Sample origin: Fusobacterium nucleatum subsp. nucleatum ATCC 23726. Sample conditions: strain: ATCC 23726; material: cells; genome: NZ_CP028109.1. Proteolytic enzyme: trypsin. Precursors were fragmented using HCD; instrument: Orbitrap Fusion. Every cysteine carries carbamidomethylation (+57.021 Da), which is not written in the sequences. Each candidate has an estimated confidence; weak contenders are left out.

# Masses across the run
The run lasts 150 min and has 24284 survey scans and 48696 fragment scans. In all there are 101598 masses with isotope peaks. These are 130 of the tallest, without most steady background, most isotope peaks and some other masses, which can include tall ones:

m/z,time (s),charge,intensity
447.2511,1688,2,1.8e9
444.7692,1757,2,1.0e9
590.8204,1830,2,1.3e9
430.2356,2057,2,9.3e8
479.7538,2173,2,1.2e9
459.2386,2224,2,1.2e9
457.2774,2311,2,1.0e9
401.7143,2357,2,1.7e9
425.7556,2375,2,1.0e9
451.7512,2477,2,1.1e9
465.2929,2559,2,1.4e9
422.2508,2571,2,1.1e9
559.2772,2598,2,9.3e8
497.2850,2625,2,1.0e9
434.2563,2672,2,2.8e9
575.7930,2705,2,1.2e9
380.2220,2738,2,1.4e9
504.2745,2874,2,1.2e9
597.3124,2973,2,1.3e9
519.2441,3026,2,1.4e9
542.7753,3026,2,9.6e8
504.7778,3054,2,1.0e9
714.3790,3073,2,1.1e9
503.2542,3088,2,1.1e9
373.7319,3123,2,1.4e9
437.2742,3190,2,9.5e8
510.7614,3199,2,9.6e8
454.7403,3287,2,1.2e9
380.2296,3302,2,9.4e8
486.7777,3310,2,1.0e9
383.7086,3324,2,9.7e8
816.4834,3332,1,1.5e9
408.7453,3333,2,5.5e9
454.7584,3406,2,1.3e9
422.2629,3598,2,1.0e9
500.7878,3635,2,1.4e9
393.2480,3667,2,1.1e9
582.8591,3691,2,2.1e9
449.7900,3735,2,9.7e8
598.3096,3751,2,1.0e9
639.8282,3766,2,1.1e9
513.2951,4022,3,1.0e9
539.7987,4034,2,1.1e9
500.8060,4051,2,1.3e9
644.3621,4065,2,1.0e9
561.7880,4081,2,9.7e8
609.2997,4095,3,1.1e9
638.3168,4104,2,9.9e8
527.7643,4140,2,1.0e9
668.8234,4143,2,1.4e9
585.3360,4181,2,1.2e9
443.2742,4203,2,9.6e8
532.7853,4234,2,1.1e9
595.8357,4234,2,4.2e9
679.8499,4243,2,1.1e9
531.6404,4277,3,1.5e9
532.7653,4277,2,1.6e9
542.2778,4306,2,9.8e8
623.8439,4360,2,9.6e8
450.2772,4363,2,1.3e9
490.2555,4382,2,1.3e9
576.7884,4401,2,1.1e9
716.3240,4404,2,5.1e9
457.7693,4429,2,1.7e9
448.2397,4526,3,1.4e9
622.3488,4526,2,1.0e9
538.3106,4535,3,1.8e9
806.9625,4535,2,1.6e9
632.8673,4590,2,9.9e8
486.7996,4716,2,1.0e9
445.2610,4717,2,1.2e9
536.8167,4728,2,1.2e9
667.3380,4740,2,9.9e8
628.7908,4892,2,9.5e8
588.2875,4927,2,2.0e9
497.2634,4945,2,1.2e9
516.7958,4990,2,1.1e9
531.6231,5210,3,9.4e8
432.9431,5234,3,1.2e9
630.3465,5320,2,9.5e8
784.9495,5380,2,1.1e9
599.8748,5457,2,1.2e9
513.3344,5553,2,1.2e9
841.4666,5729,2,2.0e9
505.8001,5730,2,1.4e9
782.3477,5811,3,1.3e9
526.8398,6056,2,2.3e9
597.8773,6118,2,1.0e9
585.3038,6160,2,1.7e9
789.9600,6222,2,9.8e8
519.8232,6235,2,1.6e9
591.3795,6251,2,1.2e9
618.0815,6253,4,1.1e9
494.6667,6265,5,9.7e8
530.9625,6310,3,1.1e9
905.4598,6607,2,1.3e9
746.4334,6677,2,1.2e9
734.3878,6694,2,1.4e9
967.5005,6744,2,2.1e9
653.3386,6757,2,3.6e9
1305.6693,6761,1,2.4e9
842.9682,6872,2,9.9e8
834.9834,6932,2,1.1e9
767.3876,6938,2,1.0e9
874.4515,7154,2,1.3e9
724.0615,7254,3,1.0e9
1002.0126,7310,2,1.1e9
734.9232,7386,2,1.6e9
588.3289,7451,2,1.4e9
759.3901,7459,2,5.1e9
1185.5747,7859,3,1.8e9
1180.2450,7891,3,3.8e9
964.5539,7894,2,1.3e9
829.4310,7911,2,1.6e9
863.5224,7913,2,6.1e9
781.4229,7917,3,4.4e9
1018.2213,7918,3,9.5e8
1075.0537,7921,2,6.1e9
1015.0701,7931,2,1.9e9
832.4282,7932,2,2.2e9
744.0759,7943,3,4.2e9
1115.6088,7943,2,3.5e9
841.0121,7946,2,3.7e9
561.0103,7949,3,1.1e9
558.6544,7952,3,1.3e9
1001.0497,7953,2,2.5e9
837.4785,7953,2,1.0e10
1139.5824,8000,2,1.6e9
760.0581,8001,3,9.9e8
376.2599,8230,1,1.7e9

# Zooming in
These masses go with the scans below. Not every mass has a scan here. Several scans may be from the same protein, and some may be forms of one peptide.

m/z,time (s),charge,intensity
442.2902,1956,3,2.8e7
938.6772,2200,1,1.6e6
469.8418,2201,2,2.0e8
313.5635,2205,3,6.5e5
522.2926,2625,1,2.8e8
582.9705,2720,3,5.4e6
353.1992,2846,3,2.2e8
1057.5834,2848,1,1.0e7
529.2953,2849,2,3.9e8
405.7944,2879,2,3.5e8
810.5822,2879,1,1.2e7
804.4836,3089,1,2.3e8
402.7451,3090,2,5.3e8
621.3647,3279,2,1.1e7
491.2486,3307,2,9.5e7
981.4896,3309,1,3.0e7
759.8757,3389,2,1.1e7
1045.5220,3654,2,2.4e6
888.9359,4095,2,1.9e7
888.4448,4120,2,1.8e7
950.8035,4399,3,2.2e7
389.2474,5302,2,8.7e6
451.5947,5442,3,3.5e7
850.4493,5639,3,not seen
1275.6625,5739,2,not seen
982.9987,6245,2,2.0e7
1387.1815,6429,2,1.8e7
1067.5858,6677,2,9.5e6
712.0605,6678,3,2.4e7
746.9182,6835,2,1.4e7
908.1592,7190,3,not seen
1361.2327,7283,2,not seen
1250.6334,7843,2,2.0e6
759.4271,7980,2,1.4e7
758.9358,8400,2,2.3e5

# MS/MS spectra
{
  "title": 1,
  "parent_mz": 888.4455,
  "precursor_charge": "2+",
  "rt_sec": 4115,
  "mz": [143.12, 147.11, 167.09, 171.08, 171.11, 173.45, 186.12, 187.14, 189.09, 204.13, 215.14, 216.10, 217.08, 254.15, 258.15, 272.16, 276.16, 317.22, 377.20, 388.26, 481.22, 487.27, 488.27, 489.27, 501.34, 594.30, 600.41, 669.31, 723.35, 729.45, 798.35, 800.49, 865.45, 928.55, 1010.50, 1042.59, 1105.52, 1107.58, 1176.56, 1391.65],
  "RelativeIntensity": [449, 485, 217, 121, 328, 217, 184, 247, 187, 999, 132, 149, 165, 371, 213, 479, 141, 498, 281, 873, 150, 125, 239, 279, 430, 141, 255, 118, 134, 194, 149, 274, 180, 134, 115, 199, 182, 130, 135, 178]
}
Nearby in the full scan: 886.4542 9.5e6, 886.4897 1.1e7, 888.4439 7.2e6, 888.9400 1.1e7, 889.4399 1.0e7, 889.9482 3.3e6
Ion assignments:
- 147.11: y1
- 204.13: y2
- 317.22: y3
- 388.26: y4
- 501.34: y5
- 600.41: y6
- 729.45: y7
- 800.49: y8
- 928.55: y9
- 1042.59: y10
- 186.12: y2-H2O
- 143.12: LG-CO internal
- 171.11: LG internal
- 189.09: TD-CO internal
- 216.10: NT internal
- 217.08: TD internal
Candidates:
- SSNTDTQNQAEVIALGK, very high

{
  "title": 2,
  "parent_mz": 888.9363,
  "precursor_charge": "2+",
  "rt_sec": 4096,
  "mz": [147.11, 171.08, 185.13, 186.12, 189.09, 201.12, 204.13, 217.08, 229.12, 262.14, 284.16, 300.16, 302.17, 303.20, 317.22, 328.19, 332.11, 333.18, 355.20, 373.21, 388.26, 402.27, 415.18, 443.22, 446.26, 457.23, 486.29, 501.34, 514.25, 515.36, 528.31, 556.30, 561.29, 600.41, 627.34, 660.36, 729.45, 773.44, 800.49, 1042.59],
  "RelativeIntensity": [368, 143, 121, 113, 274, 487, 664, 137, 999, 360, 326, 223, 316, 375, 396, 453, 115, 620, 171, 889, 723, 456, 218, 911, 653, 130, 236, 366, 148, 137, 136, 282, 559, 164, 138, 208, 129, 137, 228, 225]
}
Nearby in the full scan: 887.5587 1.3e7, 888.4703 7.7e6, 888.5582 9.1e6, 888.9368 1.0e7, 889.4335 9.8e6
Compared with scan 1, this peptide measures about 0.98 Da heavier. The peaks in common include scan 1's y2, y3, y4, y5, y6, y7, y8 and y10.
Ion assignments:
- 147.11: y1
- 204.13: y2
- 317.22: y3
- 388.26: y4
- 501.34: y5
- 600.41: y6
- 729.45: y7
- 800.49: y8
- 1042.59: y10
- 186.12: y2-H2O
- 300.16: AEV internal
- 332.11: N[Deamidated]TD internal
Candidates:
- SSN[Deamidated]TDTQNQAEVIALGK, high

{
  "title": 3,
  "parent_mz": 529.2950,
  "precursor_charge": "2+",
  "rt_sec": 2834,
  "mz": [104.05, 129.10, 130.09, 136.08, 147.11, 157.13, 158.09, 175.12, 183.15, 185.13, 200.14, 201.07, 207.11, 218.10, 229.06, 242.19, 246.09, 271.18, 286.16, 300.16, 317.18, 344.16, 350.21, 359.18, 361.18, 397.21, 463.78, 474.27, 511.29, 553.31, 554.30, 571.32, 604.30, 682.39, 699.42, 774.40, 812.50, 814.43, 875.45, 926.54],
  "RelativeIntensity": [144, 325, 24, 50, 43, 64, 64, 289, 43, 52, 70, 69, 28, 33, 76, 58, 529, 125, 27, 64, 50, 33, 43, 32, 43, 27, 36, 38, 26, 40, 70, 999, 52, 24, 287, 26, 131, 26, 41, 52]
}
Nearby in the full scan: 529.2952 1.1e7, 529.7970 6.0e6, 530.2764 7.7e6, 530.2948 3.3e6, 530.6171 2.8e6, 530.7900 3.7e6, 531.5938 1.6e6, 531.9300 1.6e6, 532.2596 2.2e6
Ion assignments:
- 175.12: y1
- 361.18: y3
- 474.27: y4
- 571.32: y5
- 286.16: y5++
- 699.42: y6
- 350.21: y6++
- 812.50: y7
- 926.54: y8
- 463.78: y8++
- 246.09: b2
- 359.18: b3
- 158.09: y1-NH3
- 344.16: y3-NH3
- 553.31: y5-H2O
- 554.30: y5-NH3
- 682.39: y6-NH3
- 229.06: b2-NH3
- 218.10: a2
- 242.19: IK internal
- 300.16: IGE internal
- 397.21: PIGE internal
- 104.05: immonium M
Candidates:
- MNIKPIGER, very high

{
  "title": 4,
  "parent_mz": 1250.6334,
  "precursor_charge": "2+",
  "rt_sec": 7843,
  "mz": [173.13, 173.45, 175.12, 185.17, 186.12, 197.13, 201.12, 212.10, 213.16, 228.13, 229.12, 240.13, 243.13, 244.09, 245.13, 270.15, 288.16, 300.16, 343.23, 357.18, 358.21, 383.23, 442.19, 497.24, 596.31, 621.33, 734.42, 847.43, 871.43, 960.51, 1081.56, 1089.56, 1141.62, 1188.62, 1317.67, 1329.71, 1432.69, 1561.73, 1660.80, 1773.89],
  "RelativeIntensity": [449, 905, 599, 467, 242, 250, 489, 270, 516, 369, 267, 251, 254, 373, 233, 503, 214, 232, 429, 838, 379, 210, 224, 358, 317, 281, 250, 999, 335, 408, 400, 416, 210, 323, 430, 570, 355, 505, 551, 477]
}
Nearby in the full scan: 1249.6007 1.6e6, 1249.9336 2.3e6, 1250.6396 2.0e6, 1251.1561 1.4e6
Ion assignments:
- 175.12: y1
- 847.43: y8
- 960.51: y9
- 1089.56: y10
- 1188.62: y11
- 1317.67: y12
- 1432.69: y13
- 1561.73: y14
- 1660.80: y15
- 1773.89: y16
- 229.12: b2
- 357.18: b3
- 201.12: a2
- 185.17: VI-CO internal
- 213.16: VI internal
- 243.13: EI internal
- 244.09: DQ internal
- 300.16: EIG internal
Candidates:
- IDQIGTVIVEDEVEIGANTTIDR, high

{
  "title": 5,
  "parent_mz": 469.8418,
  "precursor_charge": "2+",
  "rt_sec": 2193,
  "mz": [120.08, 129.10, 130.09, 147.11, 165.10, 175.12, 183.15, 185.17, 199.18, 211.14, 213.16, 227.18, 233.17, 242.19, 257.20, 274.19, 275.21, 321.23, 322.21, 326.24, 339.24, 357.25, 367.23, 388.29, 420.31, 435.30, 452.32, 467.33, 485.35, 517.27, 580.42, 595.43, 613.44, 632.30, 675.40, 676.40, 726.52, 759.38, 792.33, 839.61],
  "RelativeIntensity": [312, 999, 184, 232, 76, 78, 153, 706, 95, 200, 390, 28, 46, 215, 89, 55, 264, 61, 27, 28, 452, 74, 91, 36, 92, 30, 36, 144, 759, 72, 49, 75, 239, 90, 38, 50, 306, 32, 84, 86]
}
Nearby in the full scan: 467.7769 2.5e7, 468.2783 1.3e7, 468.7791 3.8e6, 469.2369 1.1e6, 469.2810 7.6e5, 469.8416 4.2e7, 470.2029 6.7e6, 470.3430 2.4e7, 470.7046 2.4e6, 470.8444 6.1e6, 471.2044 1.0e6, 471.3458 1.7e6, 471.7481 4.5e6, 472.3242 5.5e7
Ion assignments:
- 147.11: y1
- 275.21: y2
- 388.29: y3
- 485.35: y4
- 613.44: y5
- 726.52: y6
- 839.61: y7
- 420.31: y7++
- 213.16: b2
- 326.24: b3
- 129.10: y1-H2O
- 130.09: y1-NH3
- 257.20: y2-H2O
- 467.33: y4-H2O
- 185.17: a2
- 183.15: PI-CO internal
- 199.18: LL-CO internal
- 211.14: PI internal
- 227.18: LL internal
- 242.19: LK internal
- 339.24: LKP internal
- 452.32: LLKP internal
Candidates:
- VLLKPIKK, very high

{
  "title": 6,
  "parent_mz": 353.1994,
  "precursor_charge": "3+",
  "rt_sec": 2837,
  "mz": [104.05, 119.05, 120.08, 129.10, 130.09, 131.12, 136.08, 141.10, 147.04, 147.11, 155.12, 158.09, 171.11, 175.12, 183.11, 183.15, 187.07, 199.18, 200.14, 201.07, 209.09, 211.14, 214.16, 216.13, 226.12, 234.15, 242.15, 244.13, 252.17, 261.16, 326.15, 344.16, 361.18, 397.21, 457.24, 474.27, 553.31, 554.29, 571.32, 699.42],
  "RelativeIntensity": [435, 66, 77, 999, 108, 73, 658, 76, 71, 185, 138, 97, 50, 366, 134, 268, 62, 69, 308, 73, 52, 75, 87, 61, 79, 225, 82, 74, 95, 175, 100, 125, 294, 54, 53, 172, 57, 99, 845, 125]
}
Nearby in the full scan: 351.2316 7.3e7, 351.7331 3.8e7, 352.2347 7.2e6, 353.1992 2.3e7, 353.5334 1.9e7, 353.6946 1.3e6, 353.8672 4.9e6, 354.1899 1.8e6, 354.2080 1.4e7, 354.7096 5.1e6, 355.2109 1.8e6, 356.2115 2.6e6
Same neutral mass as scan 3, at another charge and at about the same time. Recurring here: that scan's y1, y3, y4, y5 and y6.
Ion assignments:
- 175.12: y1
- 361.18: y3
- 474.27: y4
- 571.32: y5
- 699.42: y6
- 158.09: y1-NH3
- 344.16: y3-NH3
- 457.24: y4-NH3
- 553.31: y5-H2O
- 554.29: y5-NH3
- 397.21: PIGE internal
- 104.05: immonium M
Candidates:
- MNIKPIGER, very high

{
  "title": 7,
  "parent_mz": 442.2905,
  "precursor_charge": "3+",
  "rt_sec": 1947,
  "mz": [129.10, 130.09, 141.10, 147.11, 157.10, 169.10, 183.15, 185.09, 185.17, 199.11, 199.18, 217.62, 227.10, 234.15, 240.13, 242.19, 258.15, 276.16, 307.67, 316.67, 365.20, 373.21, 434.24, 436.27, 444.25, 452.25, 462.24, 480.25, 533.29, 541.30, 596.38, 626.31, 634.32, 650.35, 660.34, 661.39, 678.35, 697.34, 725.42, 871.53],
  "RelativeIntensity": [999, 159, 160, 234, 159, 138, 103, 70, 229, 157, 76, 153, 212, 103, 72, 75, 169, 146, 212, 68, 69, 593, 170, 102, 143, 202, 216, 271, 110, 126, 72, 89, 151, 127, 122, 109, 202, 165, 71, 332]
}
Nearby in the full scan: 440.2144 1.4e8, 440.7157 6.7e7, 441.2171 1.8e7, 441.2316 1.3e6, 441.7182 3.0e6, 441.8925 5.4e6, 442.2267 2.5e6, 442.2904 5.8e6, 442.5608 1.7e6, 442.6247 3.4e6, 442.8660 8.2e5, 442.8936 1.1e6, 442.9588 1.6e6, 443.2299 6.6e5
Against scan 5, this peptide measures about 386.18 Da heavier. The peaks in common include that scan's y1. Moved by the same mass: that scan's y2 to 661.39 (y5 here), y4 to 871.53 (y7 here).
Ion assignments:
- 147.11: y1
- 276.16: y2
- 533.29: y4
- 661.39: y5
- 871.53: y7
- 436.27: y7++
- 129.10: y1-H2O
- 130.09: y1-NH3
- 258.15: y2-H2O
- 185.17: a2
- 596.38: PIKKE internal
- 725.42: PIKKEE internal
Candidates:
- VLLKPIKKEEK, very high

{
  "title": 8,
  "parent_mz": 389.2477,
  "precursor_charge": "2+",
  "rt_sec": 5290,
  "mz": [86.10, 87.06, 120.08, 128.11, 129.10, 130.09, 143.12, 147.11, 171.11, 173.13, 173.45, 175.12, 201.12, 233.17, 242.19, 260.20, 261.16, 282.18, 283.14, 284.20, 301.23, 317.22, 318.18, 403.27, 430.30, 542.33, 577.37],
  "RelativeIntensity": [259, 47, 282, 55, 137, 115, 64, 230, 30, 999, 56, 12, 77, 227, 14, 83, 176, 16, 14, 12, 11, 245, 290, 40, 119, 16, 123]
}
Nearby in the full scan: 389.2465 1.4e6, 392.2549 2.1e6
Ion assignments:
- 147.11: y1
- 260.20: y2
- 317.22: y3
- 430.30: y4
- 577.37: y5
- 201.12: b2
- 129.10: y1-H2O
- 130.09: y1-NH3
- 242.19: y2-H2O
- 173.13: a2
- 143.12: LG-CO internal
- 171.11: LG internal
- 233.17: LF-CO internal
- 261.16: LF internal
- 284.20: LGL internal
- 318.18: FLG internal
- 86.10: immonium L/I
- 120.08: immonium F
Candidates:
- SLFLGLK, very high

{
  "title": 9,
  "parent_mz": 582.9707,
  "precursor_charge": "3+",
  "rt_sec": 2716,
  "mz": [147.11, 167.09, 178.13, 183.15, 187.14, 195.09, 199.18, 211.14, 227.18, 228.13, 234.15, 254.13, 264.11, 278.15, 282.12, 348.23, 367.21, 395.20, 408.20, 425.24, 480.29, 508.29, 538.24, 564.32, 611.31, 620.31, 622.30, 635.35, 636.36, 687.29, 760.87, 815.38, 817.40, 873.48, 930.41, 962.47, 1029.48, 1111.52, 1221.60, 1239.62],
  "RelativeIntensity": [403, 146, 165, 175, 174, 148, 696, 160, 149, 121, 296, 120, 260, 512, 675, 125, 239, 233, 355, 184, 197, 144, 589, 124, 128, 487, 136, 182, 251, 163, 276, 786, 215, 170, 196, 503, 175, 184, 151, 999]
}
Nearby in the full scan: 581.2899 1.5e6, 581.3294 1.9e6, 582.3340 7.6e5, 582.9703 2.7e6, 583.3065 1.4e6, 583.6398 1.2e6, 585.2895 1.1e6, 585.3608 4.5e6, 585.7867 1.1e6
Ion assignments:
- 147.11: y1
- 278.15: y2
- 815.38: y6
- 408.20: y6++
- 930.41: y7
- 1029.48: y8
- 1239.62: y10
- 620.31: y10++
- 760.87: y13++
- 817.40: y14++
- 227.18: b2
- 508.29: b5
- 1221.60: y10-H2O
- 611.31: y10-H2O++
- 199.18: a2
- 480.29: a5
- 167.09: GH-CO internal
- 183.15: PL-CO internal
- 195.09: GH internal
- 211.14: PL internal
- 264.11: SGH-H2O internal
- 282.12: SGH internal
- 395.20: LSGH internal
- 425.24: PLVD internal
- 538.24: DHRE internal
Candidates:
- ILSGHPLVDHREDMK, very high

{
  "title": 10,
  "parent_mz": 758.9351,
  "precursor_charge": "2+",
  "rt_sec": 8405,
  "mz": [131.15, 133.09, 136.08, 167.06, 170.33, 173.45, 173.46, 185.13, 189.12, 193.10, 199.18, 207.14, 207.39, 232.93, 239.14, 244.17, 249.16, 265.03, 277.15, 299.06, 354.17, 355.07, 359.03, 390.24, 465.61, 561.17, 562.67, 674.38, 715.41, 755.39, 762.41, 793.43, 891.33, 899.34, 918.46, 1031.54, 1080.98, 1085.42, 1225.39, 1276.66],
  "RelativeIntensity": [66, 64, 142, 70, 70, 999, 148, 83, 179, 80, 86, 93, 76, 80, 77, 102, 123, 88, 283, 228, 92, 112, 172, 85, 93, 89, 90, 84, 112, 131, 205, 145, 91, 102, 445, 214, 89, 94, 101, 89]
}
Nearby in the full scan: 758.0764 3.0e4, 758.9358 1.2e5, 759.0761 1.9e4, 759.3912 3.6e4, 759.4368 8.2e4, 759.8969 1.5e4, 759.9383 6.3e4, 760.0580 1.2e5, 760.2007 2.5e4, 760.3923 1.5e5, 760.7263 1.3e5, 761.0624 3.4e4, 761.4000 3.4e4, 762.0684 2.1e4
Ion assignments:
- 189.12: y2
- 277.15: b2
- 390.24: b3
- 674.38: b6
- 918.46: b8
- 1031.54: b9
- 249.16: a2
- 136.08: immonium Y
Candidates:
- YLIVNAEDILAIIG, high

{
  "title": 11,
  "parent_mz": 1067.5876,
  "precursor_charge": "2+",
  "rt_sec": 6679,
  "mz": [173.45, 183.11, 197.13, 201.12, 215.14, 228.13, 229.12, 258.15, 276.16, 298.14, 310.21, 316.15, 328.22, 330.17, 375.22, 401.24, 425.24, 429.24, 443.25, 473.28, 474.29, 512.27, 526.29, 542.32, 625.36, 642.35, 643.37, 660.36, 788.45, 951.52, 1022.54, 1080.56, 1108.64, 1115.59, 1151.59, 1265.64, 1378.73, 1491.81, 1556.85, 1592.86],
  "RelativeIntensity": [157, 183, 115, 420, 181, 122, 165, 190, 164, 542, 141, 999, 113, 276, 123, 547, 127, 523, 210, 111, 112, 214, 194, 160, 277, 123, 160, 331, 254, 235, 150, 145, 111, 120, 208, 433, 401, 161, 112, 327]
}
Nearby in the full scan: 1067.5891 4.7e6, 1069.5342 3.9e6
Ion assignments:
- 276.16: y2
- 375.22: y3
- 474.29: y4
- 660.36: y6
- 788.45: y7
- 951.52: y8
- 1080.56: y9
- 1151.59: y10
- 1265.64: y11
- 1378.73: y12
- 1491.81: y13
- 1592.86: y14
- 201.12: b2
- 316.15: b3
- 429.24: b4
- 542.32: b5
- 643.37: b6
- 258.15: y2-H2O
- 642.35: y6-H2O
- 183.11: b2-H2O
- 298.14: b3-H2O
- 625.36: b6-H2O
- 401.24: a4
- 197.13: IT-H2O internal
- 215.14: IT internal
- 228.13: LN internal
- 229.12: DI internal
- 310.21: IIT-H2O internal
- 328.22: IIT internal
- 330.17: TDI internal
- 443.25: TDII internal
Candidates:
- VTDIITLLNAEYKGEVVEK, very high

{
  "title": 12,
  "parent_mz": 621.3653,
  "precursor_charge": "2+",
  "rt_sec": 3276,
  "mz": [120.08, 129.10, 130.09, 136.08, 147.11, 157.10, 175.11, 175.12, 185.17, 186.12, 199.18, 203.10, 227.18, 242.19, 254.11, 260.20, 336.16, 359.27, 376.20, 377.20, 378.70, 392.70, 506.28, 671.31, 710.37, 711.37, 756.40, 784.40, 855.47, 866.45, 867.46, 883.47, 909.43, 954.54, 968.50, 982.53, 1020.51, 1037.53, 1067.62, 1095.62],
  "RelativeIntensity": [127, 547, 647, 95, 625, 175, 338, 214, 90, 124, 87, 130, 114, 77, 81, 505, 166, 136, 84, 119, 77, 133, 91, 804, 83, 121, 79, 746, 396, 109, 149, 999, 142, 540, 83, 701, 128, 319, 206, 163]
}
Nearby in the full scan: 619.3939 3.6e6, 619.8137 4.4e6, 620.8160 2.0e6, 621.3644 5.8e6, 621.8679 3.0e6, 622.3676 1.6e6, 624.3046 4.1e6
Ion assignments:
- 147.11: y1
- 260.20: y2
- 359.27: y3
- 671.31: b5
- 336.16: b5++
- 784.40: b6
- 392.70: b6++
- 883.47: b7
- 982.53: b8
- 1095.62: b9
- 129.10: y1-H2O
- 130.09: y1-NH3
- 242.19: y2-H2O
- 866.45: b7-NH3
- 756.40: a6
- 855.47: a7
- 954.54: a8
- 1067.62: a9
Candidates:
- RQEQEIVVLK, very high

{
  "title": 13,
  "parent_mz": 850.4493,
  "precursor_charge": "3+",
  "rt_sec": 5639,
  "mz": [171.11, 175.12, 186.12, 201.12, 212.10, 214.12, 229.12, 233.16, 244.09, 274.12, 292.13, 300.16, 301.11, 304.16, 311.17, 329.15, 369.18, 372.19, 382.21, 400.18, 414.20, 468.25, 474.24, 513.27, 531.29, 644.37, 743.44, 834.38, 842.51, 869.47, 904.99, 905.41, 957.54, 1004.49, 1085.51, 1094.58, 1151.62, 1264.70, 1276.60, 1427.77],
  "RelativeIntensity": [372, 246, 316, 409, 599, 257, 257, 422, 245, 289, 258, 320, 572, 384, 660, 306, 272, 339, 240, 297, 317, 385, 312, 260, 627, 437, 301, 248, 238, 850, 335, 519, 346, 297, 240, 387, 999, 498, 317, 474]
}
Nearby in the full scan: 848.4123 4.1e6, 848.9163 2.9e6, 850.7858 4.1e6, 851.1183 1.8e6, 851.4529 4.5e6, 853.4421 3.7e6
Ion assignments:
- 531.29: y5
- 644.37: y6
- 743.44: y7
- 842.51: y8
- 957.54: y9
- 1151.62: y11
- 1264.70: y12
- 1427.77: y13
- 869.47: y16++
- 904.99: y17++
- 171.11: b2
- 300.16: b3
- 414.20: b4
- 513.27: b5
- 186.12: NV-CO internal
- 201.12: DI-CO internal
- 212.10: PN internal
- 214.12: NV internal
- 229.12: DI internal
- 244.09: EN internal
- 301.11: GEN internal
- 311.17: PNV internal
- 329.15: NVD internal
- 382.21: APNV internal
- 400.18: GENV internal
- 474.24: PNVY internal
Candidates:
- IGENVDIAPNVYIGHDVVIGNNVK, very high

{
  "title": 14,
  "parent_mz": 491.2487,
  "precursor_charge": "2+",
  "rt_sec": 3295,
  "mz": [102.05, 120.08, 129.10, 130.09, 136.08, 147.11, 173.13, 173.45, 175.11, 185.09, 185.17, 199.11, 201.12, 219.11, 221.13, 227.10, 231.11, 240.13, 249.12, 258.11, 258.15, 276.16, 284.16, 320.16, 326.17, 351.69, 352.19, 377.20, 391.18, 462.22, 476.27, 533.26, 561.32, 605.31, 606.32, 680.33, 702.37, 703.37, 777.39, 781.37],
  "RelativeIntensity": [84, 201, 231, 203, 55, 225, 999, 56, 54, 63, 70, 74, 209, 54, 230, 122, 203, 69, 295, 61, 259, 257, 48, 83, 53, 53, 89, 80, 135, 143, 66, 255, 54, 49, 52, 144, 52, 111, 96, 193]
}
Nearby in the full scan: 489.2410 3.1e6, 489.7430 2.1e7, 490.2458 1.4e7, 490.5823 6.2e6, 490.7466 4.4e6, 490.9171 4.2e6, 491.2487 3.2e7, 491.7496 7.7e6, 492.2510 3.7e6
Ion assignments:
- 147.11: y1
- 276.16: y2
- 391.18: y3
- 462.22: y4
- 533.26: y5
- 680.33: y6
- 781.37: y7
- 201.12: b2
- 129.10: y1-H2O
- 130.09: y1-NH3
- 258.15: y2-H2O
- 284.16: b3-H2O
- 173.13: a2
- 219.11: FA internal
- 221.13: TF-CO internal
- 231.11: TF-H2O internal
- 249.12: TF internal
- 258.11: AAD internal
- 320.16: TFA internal
- 102.05: immonium E
- 120.08: immonium F
Candidates:
- SLTFAADEK, very high

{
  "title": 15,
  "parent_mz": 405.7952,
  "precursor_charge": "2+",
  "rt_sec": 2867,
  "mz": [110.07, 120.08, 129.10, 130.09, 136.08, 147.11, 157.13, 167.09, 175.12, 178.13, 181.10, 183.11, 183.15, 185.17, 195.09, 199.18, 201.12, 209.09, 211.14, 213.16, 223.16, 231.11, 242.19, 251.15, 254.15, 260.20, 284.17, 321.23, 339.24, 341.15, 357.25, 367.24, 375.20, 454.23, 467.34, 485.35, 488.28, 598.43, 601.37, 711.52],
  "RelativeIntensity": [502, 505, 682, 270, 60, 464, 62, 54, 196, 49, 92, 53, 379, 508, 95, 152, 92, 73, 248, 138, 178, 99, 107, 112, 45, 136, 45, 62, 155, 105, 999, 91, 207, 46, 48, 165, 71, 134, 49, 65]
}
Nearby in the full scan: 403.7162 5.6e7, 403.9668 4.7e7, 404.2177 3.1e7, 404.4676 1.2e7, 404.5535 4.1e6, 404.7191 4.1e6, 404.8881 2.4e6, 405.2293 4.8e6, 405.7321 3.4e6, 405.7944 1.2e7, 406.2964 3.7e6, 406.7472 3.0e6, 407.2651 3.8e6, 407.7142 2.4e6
Against scan 5, the neutral mass is about 128.09 Da lighter. The peaks in common include scan 5's b2 and y1. Shifted by that mass: scan 5's y3 to 260.20 (y2 here), y4 to 357.25 (y3 here), y5 to 485.35 (y4 here), y6 to 598.43 (y5 here), y7 to 711.52 (y6 here).
Ion assignments:
- 147.11: y1
- 260.20: y2
- 357.25: y3
- 485.35: y4
- 598.43: y5
- 711.52: y6
- 213.16: b2
- 129.10: y1-H2O
- 130.09: y1-NH3
- 242.19: y2-H2O
- 339.24: y3-H2O
- 467.34: y4-H2O
- 185.17: a2
Candidates:
- VLLKPIK, very high

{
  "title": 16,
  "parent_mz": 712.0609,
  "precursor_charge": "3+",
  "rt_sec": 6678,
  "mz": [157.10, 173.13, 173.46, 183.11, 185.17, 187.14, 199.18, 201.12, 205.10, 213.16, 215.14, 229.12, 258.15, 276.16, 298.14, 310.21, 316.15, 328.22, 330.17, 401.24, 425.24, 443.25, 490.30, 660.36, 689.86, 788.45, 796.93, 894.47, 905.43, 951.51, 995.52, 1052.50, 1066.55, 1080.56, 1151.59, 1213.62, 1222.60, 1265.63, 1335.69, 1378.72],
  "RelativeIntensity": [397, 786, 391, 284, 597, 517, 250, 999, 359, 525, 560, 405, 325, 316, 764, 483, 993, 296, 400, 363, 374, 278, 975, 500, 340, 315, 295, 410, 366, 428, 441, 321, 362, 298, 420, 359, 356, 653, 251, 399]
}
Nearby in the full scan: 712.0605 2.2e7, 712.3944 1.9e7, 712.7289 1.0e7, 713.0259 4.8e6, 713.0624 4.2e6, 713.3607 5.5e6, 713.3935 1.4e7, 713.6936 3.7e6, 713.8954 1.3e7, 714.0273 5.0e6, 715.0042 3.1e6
Same neutral mass as scan 11, at another charge and at about the same time. The peaks in common include scan 11's y2, y6, y7, y8, y9, y10, y11 and y12.
Ion assignments:
- 276.16: y2
- 660.36: y6
- 788.45: y7
- 951.51: y8
- 1080.56: y9
- 1151.59: y10
- 1265.63: y11
- 1378.72: y12
- 689.86: y12++
- 796.93: y14++
- 201.12: b2
- 316.15: b3
- 258.15: y2-H2O
- 183.11: b2-H2O
- 298.14: b3-H2O
- 173.13: a2
- 187.14: IT-CO internal
- 215.14: IT internal
- 229.12: DI internal
- 310.21: IIT-H2O internal
- 328.22: IIT internal
- 330.17: TDI internal
- 443.25: TDII internal
Candidates:
- VTDIITLLNAEYKGEVVEK, very high

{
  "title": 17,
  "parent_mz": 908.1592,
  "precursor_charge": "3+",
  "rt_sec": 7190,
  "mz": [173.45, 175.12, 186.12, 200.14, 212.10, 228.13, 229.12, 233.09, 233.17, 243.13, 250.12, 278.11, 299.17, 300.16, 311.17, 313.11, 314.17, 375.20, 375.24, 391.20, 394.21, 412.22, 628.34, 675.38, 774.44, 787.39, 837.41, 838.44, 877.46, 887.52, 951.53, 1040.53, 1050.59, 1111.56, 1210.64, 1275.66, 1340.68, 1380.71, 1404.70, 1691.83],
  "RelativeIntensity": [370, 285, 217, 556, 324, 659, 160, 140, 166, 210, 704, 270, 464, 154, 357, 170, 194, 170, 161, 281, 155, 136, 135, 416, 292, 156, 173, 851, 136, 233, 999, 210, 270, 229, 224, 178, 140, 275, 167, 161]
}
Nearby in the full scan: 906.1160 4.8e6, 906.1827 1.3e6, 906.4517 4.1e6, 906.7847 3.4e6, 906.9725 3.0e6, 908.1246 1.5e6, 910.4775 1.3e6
Ion assignments:
- 175.12: y1
- 375.24: y3
- 675.38: y6
- 838.44: y7
- 951.53: y8
- 1050.59: y9
- 1380.71: y13
- 1210.64: b12-H2O
- 233.17: a2
- 300.16: IGE internal
- 311.17: PNV internal
- 412.22: PNVT internal
Candidates:
- IFPNVTIGEGSIIGDGTVIYSNVSIR isolated at M+1, high

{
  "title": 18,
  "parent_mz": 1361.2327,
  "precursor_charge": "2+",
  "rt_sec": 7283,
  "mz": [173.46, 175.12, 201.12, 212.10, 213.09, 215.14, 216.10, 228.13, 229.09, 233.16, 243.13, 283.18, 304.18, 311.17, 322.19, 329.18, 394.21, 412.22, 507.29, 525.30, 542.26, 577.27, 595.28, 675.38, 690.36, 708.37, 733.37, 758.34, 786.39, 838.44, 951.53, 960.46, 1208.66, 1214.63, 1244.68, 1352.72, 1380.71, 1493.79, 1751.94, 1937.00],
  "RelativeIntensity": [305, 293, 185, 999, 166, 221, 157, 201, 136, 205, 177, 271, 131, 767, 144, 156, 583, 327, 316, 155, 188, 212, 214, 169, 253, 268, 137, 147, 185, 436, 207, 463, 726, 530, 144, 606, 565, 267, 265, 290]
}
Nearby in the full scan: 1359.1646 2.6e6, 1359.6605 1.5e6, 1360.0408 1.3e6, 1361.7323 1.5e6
Ion assignments:
- 175.12: y1
- 675.38: y6
- 838.44: y7
- 951.53: y8
- 1208.66: y11
- 1380.71: y13
- 1493.79: y14
- 1937.00: y19
- 233.16: a2
- 1352.72: prec-NH3++
- 311.17: PNV internal
- 412.22: PNVT internal
- 525.30: PNVTI internal
Candidates:
- IFPNVTIGEGSIIGDGTVIYSNVSIR, high

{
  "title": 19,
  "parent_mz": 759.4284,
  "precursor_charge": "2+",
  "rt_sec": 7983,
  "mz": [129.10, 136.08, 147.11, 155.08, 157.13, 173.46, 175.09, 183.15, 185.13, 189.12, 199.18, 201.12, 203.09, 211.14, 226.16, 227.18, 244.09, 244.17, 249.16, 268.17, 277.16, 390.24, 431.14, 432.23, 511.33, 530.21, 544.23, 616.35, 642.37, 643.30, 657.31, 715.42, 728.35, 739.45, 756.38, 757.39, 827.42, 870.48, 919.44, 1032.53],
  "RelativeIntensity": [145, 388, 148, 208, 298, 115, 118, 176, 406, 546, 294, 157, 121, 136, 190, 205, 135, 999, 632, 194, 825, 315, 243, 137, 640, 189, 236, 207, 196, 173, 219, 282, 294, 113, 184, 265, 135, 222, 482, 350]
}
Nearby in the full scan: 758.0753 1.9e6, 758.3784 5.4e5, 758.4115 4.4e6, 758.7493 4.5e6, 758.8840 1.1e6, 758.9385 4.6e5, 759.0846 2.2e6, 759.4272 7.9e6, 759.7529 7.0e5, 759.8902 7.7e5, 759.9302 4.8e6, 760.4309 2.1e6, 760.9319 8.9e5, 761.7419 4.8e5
Compared with scan 10, this peptide measures about 0.99 Da heavier. The peaks in common include that scan's b2, b3 and y2. Shifted by that mass: scan 10's b8 to 919.44, b9 to 1032.53.
Ion assignments:
- 189.12: y2
- 277.16: b2
- 390.24: b3
- 919.44: b8
- 1032.53: b9
- 249.16: a2
- 431.14: N[Deamidated]AED internal
- 136.08: immonium Y
Candidates:
- YLIVN[Deamidated]AEDILAIIG, moderate

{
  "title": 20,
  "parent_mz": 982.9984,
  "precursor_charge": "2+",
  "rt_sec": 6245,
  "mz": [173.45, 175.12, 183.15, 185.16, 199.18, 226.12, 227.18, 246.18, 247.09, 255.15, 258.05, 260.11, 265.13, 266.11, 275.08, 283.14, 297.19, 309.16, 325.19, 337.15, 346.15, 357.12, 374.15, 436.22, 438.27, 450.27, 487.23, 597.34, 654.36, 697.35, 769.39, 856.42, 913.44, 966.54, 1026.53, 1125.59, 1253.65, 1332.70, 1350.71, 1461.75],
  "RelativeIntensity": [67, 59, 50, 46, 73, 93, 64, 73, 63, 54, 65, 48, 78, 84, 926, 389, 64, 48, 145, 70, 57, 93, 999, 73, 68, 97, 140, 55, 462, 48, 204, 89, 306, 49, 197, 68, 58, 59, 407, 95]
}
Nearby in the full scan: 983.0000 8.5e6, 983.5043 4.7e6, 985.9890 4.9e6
Ion assignments:
- 246.18: y2
- 450.27: y4
- 597.34: y5
- 654.36: y6
- 769.39: y7
- 856.42: y8
- 913.44: y9
- 1026.53: y10
- 1125.59: y11
- 1253.65: y13
- 1350.71: y14
- 275.08: b2
- 374.15: b3
- 487.23: b4
- 1332.70: y14-H2O
- 1461.75: y15-NH3
- 258.05: b2-NH3
- 357.12: b3-NH3
- 247.09: a2
- 346.15: a3
- 226.12: QP internal
- 260.11: CV internal
- 283.14: QPG internal
- 325.19: PGAV internal
- 438.27: VIQP internal
Candidates:
- NCVIQPGAVIGSDGFGFVK, very high

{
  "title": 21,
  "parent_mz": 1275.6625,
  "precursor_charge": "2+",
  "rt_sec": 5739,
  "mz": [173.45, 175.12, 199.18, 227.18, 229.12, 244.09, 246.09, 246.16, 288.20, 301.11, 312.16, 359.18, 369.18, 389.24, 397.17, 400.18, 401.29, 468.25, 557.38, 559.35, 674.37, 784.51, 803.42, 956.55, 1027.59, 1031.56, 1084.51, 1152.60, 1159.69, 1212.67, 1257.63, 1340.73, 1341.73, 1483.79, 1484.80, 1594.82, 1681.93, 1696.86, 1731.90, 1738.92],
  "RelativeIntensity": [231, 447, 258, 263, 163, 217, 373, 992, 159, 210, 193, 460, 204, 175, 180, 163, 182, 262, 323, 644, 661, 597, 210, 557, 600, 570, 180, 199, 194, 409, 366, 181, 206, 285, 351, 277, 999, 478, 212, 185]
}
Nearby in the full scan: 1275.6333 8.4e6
Ion assignments: -
Candidates: none found

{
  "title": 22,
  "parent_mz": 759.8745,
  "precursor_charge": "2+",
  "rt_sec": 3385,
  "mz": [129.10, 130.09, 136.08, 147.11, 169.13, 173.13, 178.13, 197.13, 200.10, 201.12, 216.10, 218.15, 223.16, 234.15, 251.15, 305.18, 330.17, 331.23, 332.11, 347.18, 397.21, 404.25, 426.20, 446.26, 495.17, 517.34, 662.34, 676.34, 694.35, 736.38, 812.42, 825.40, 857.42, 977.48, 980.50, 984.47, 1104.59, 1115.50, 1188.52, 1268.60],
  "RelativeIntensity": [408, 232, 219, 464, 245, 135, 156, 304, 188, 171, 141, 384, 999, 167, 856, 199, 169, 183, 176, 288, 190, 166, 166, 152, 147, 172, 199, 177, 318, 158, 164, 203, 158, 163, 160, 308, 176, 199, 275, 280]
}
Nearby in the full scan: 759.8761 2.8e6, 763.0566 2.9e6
Ion assignments:
- 147.11: y1
- 218.15: y2
- 331.23: y3
- 446.26: y4
- 662.34: y6
- 825.40: y7
- 1268.60: y11
- 251.15: b2
- 694.35: b6
- 857.42: b7
- 1188.52: b10
- 129.10: y1-H2O
- 130.09: y1-NH3
- 201.12: y2-NH3
- 347.18: b3-H2O
- 676.34: b6-H2O
- 223.16: a2
- 330.17: ETV internal
- 332.11: SED internal
- 495.17: YSED internal
- 136.08: immonium Y
Candidates:
- HLNETVYSEDLAK, very high

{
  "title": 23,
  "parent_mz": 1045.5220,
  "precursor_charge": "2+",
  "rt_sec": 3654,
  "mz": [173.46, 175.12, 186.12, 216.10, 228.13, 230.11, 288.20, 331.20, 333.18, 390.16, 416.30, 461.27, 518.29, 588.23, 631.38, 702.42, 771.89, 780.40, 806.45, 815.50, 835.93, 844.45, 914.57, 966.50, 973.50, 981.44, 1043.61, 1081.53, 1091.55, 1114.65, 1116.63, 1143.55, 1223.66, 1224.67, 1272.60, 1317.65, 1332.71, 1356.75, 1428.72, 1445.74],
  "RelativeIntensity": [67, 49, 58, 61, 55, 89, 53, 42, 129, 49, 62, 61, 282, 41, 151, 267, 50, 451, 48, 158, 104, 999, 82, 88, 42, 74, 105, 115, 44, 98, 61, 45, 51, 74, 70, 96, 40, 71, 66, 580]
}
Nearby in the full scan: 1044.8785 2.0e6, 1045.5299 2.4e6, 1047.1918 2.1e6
Relative to scan 1, this peptide measures about 314.15 Da heavier. Shifted by that mass: that scan's y1 to 461.27 (y4 here), y2 to 518.29 (y5 here), y3 to 631.38 (y6 here), y4 to 702.42 (y7 here), y5 to 815.50 (y8 here).
Ion assignments:
- 333.18: y3
- 461.27: y4
- 518.29: y5
- 631.38: y6
- 702.42: y7
- 815.50: y8
- 914.57: y9
- 1043.61: y10
- 1114.65: y11
- 1356.75: y13
- 390.16: b4
- 588.23: b6-H2O
Candidates:
- SSNTDTQNQAEVIALGKGEK, very high

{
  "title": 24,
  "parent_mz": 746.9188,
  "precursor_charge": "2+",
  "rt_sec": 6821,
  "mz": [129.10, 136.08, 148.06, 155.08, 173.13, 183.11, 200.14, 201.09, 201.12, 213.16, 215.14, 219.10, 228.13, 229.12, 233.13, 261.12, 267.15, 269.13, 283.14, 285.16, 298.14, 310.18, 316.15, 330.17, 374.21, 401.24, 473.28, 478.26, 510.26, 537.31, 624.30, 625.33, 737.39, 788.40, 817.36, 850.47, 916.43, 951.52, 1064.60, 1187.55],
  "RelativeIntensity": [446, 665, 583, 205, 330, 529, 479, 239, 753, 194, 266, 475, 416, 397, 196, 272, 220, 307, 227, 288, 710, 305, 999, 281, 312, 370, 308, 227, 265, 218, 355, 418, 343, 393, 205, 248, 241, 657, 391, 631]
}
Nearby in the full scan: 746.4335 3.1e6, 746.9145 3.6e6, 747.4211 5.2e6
Relative to scan 11, the neutral mass is about 641.34 Da lighter. Recurring here: that scan's b2 and b3. Moved by the same mass: that scan's y8 to 310.18 (y2 here), y10 to 510.26 (y4 here), y11 to 624.30 (y5 here), y12 to 737.39 (y6 here), y13 to 850.47 (y7 here).
Ion assignments:
- 310.18: y2
- 510.26: y4
- 624.30: y5
- 737.39: y6
- 850.47: y7
- 951.52: y8
- 1064.60: y9
- 201.12: b2
- 316.15: b3
- 129.10: y1-H2O
- 183.11: b2-H2O
- 298.14: b3-H2O
- 173.13: a2
- 200.14: LN-CO internal
- 201.09: AE internal
- 215.14: IT internal
- 228.13: LN internal
- 229.12: DI internal
- 330.17: TDI internal
- 136.08: immonium Y
Candidates:
- VTDIITLLNAEYK, very high

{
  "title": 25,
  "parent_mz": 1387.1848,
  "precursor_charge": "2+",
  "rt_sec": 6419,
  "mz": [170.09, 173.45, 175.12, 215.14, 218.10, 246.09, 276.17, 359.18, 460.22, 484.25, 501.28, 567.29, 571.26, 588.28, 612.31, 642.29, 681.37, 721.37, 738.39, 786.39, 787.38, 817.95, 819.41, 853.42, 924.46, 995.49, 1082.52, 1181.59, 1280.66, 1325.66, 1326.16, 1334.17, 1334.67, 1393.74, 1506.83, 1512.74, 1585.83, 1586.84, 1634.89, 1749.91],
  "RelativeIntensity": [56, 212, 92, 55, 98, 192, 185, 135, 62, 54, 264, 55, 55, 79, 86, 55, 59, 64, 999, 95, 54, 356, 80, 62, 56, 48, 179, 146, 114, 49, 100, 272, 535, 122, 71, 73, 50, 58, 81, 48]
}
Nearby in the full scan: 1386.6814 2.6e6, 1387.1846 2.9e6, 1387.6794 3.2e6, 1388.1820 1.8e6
Ion assignments: -
Candidates: unidentified

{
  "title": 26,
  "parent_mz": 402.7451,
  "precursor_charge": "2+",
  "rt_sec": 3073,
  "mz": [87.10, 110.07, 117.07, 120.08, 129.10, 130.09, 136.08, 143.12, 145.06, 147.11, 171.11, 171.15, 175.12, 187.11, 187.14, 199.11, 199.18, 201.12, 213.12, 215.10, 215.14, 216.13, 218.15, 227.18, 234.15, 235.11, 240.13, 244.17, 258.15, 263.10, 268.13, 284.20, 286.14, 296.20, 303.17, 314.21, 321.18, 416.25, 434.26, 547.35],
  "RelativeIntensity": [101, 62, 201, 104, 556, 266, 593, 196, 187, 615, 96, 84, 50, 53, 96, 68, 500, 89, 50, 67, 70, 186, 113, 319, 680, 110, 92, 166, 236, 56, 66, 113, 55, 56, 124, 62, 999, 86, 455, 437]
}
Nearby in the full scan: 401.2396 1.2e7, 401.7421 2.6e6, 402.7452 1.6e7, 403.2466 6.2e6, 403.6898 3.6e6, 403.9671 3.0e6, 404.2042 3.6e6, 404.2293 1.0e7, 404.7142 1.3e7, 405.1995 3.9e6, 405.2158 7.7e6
Ion assignments:
- 147.11: y1
- 234.15: y2
- 321.18: y3
- 434.26: y4
- 547.35: y5
- 145.06: b2
- 258.15: b3
- 129.10: y1-H2O
- 130.09: y1-NH3
- 216.13: y2-H2O
- 303.17: y3-H2O
- 416.25: y4-H2O
- 240.13: b3-H2O
- 117.07: a2
- 143.12: GI-CO internal
- 171.11: GI internal
- 199.18: IL-CO internal
- 201.12: LS internal
- 227.18: IL internal
- 284.20: GIL internal
- 296.20: LLS-H2O internal
- 314.21: LLS internal
Candidates:
- SGILLSSK, very high

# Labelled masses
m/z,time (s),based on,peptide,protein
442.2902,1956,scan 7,VLLKPIKKEEK,groES
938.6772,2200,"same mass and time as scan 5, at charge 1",VLLKPIKK,groES
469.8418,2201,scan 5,VLLKPIKK,groES
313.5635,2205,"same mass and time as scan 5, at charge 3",VLLKPIKK,groES
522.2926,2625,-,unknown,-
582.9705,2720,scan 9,ILSGHPLVDHREDMK,lpxD
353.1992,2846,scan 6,MNIKPIGER,groES
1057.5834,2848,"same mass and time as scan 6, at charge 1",MNIKPIGER,groES
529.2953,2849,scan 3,MNIKPIGER,groES
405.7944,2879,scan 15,VLLKPIK,groES
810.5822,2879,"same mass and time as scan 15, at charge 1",VLLKPIK,groES
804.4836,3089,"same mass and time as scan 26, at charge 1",SGILLSSK,groES
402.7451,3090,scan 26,SGILLSSK,groES
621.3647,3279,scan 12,RQEQEIVVLK,ntpC
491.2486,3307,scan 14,SLTFAADEK,lpxD
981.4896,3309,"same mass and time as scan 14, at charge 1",SLTFAADEK,lpxD
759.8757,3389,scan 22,HLNETVYSEDLAK,ntpC
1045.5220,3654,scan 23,SSNTDTQNQAEVIALGKGEK,groES
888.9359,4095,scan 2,SSN[Deamidated]TDTQNQAEVIALGK,groES
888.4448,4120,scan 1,SSNTDTQNQAEVIALGK,groES
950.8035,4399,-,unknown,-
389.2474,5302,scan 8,SLFLGLK,ntpC
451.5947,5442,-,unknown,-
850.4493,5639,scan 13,IGENVDIAPNVYIGHDVVIGNNVK,lpxD
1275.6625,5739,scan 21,unknown,-
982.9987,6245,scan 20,NCVIQPGAVIGSDGFGFVK,lpxD
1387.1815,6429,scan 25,unknown,-
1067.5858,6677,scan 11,VTDIITLLNAEYKGEVVEK,lpxD
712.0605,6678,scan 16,VTDIITLLNAEYKGEVVEK,lpxD
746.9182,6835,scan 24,VTDIITLLNAEYK,lpxD
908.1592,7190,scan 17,IFPNVTIGEGSIIGDGTVIYSNVSIR isolated at M+1,lpxD
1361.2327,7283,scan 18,IFPNVTIGEGSIIGDGTVIYSNVSIR,lpxD
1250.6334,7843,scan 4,IDQIGTVIVEDEVEIGANTTIDR,lpxD
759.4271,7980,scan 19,YLIVN[Deamidated]AEDILAIIG (uncertain),"groES, if the peptide is right"
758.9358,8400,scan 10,YLIVNAEDILAIIG,groES

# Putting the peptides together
- Scans 1, 2, 3, 5, 6, 7, 10, 15, 23 and 26: 8 peptides of Co-chaperonin GroES (groES, Q8R5X6). These scans cover residues 1-20, 23-50 and 77-90 of its 90 residues. Scan 19 may belong here too.
- Scans 4, 9, 11, 13, 14, 16, 17, 18, 20 and 24: 8 peptides of UDP-3-O-acylglucosamine N-acyltransferase (lpxD, Q8R6D9). These scans cover residues 5-23, 37-45, 108-157, 165-183, 191-213 and 296-310 of its 332 residues.
- Scans 8, 12 and 22: 3 peptides of ATP synthase, subunit C (ntpC, D5RFM9). These scans cover residues 41-53, 205-214 and 251-257 of its 333 residues.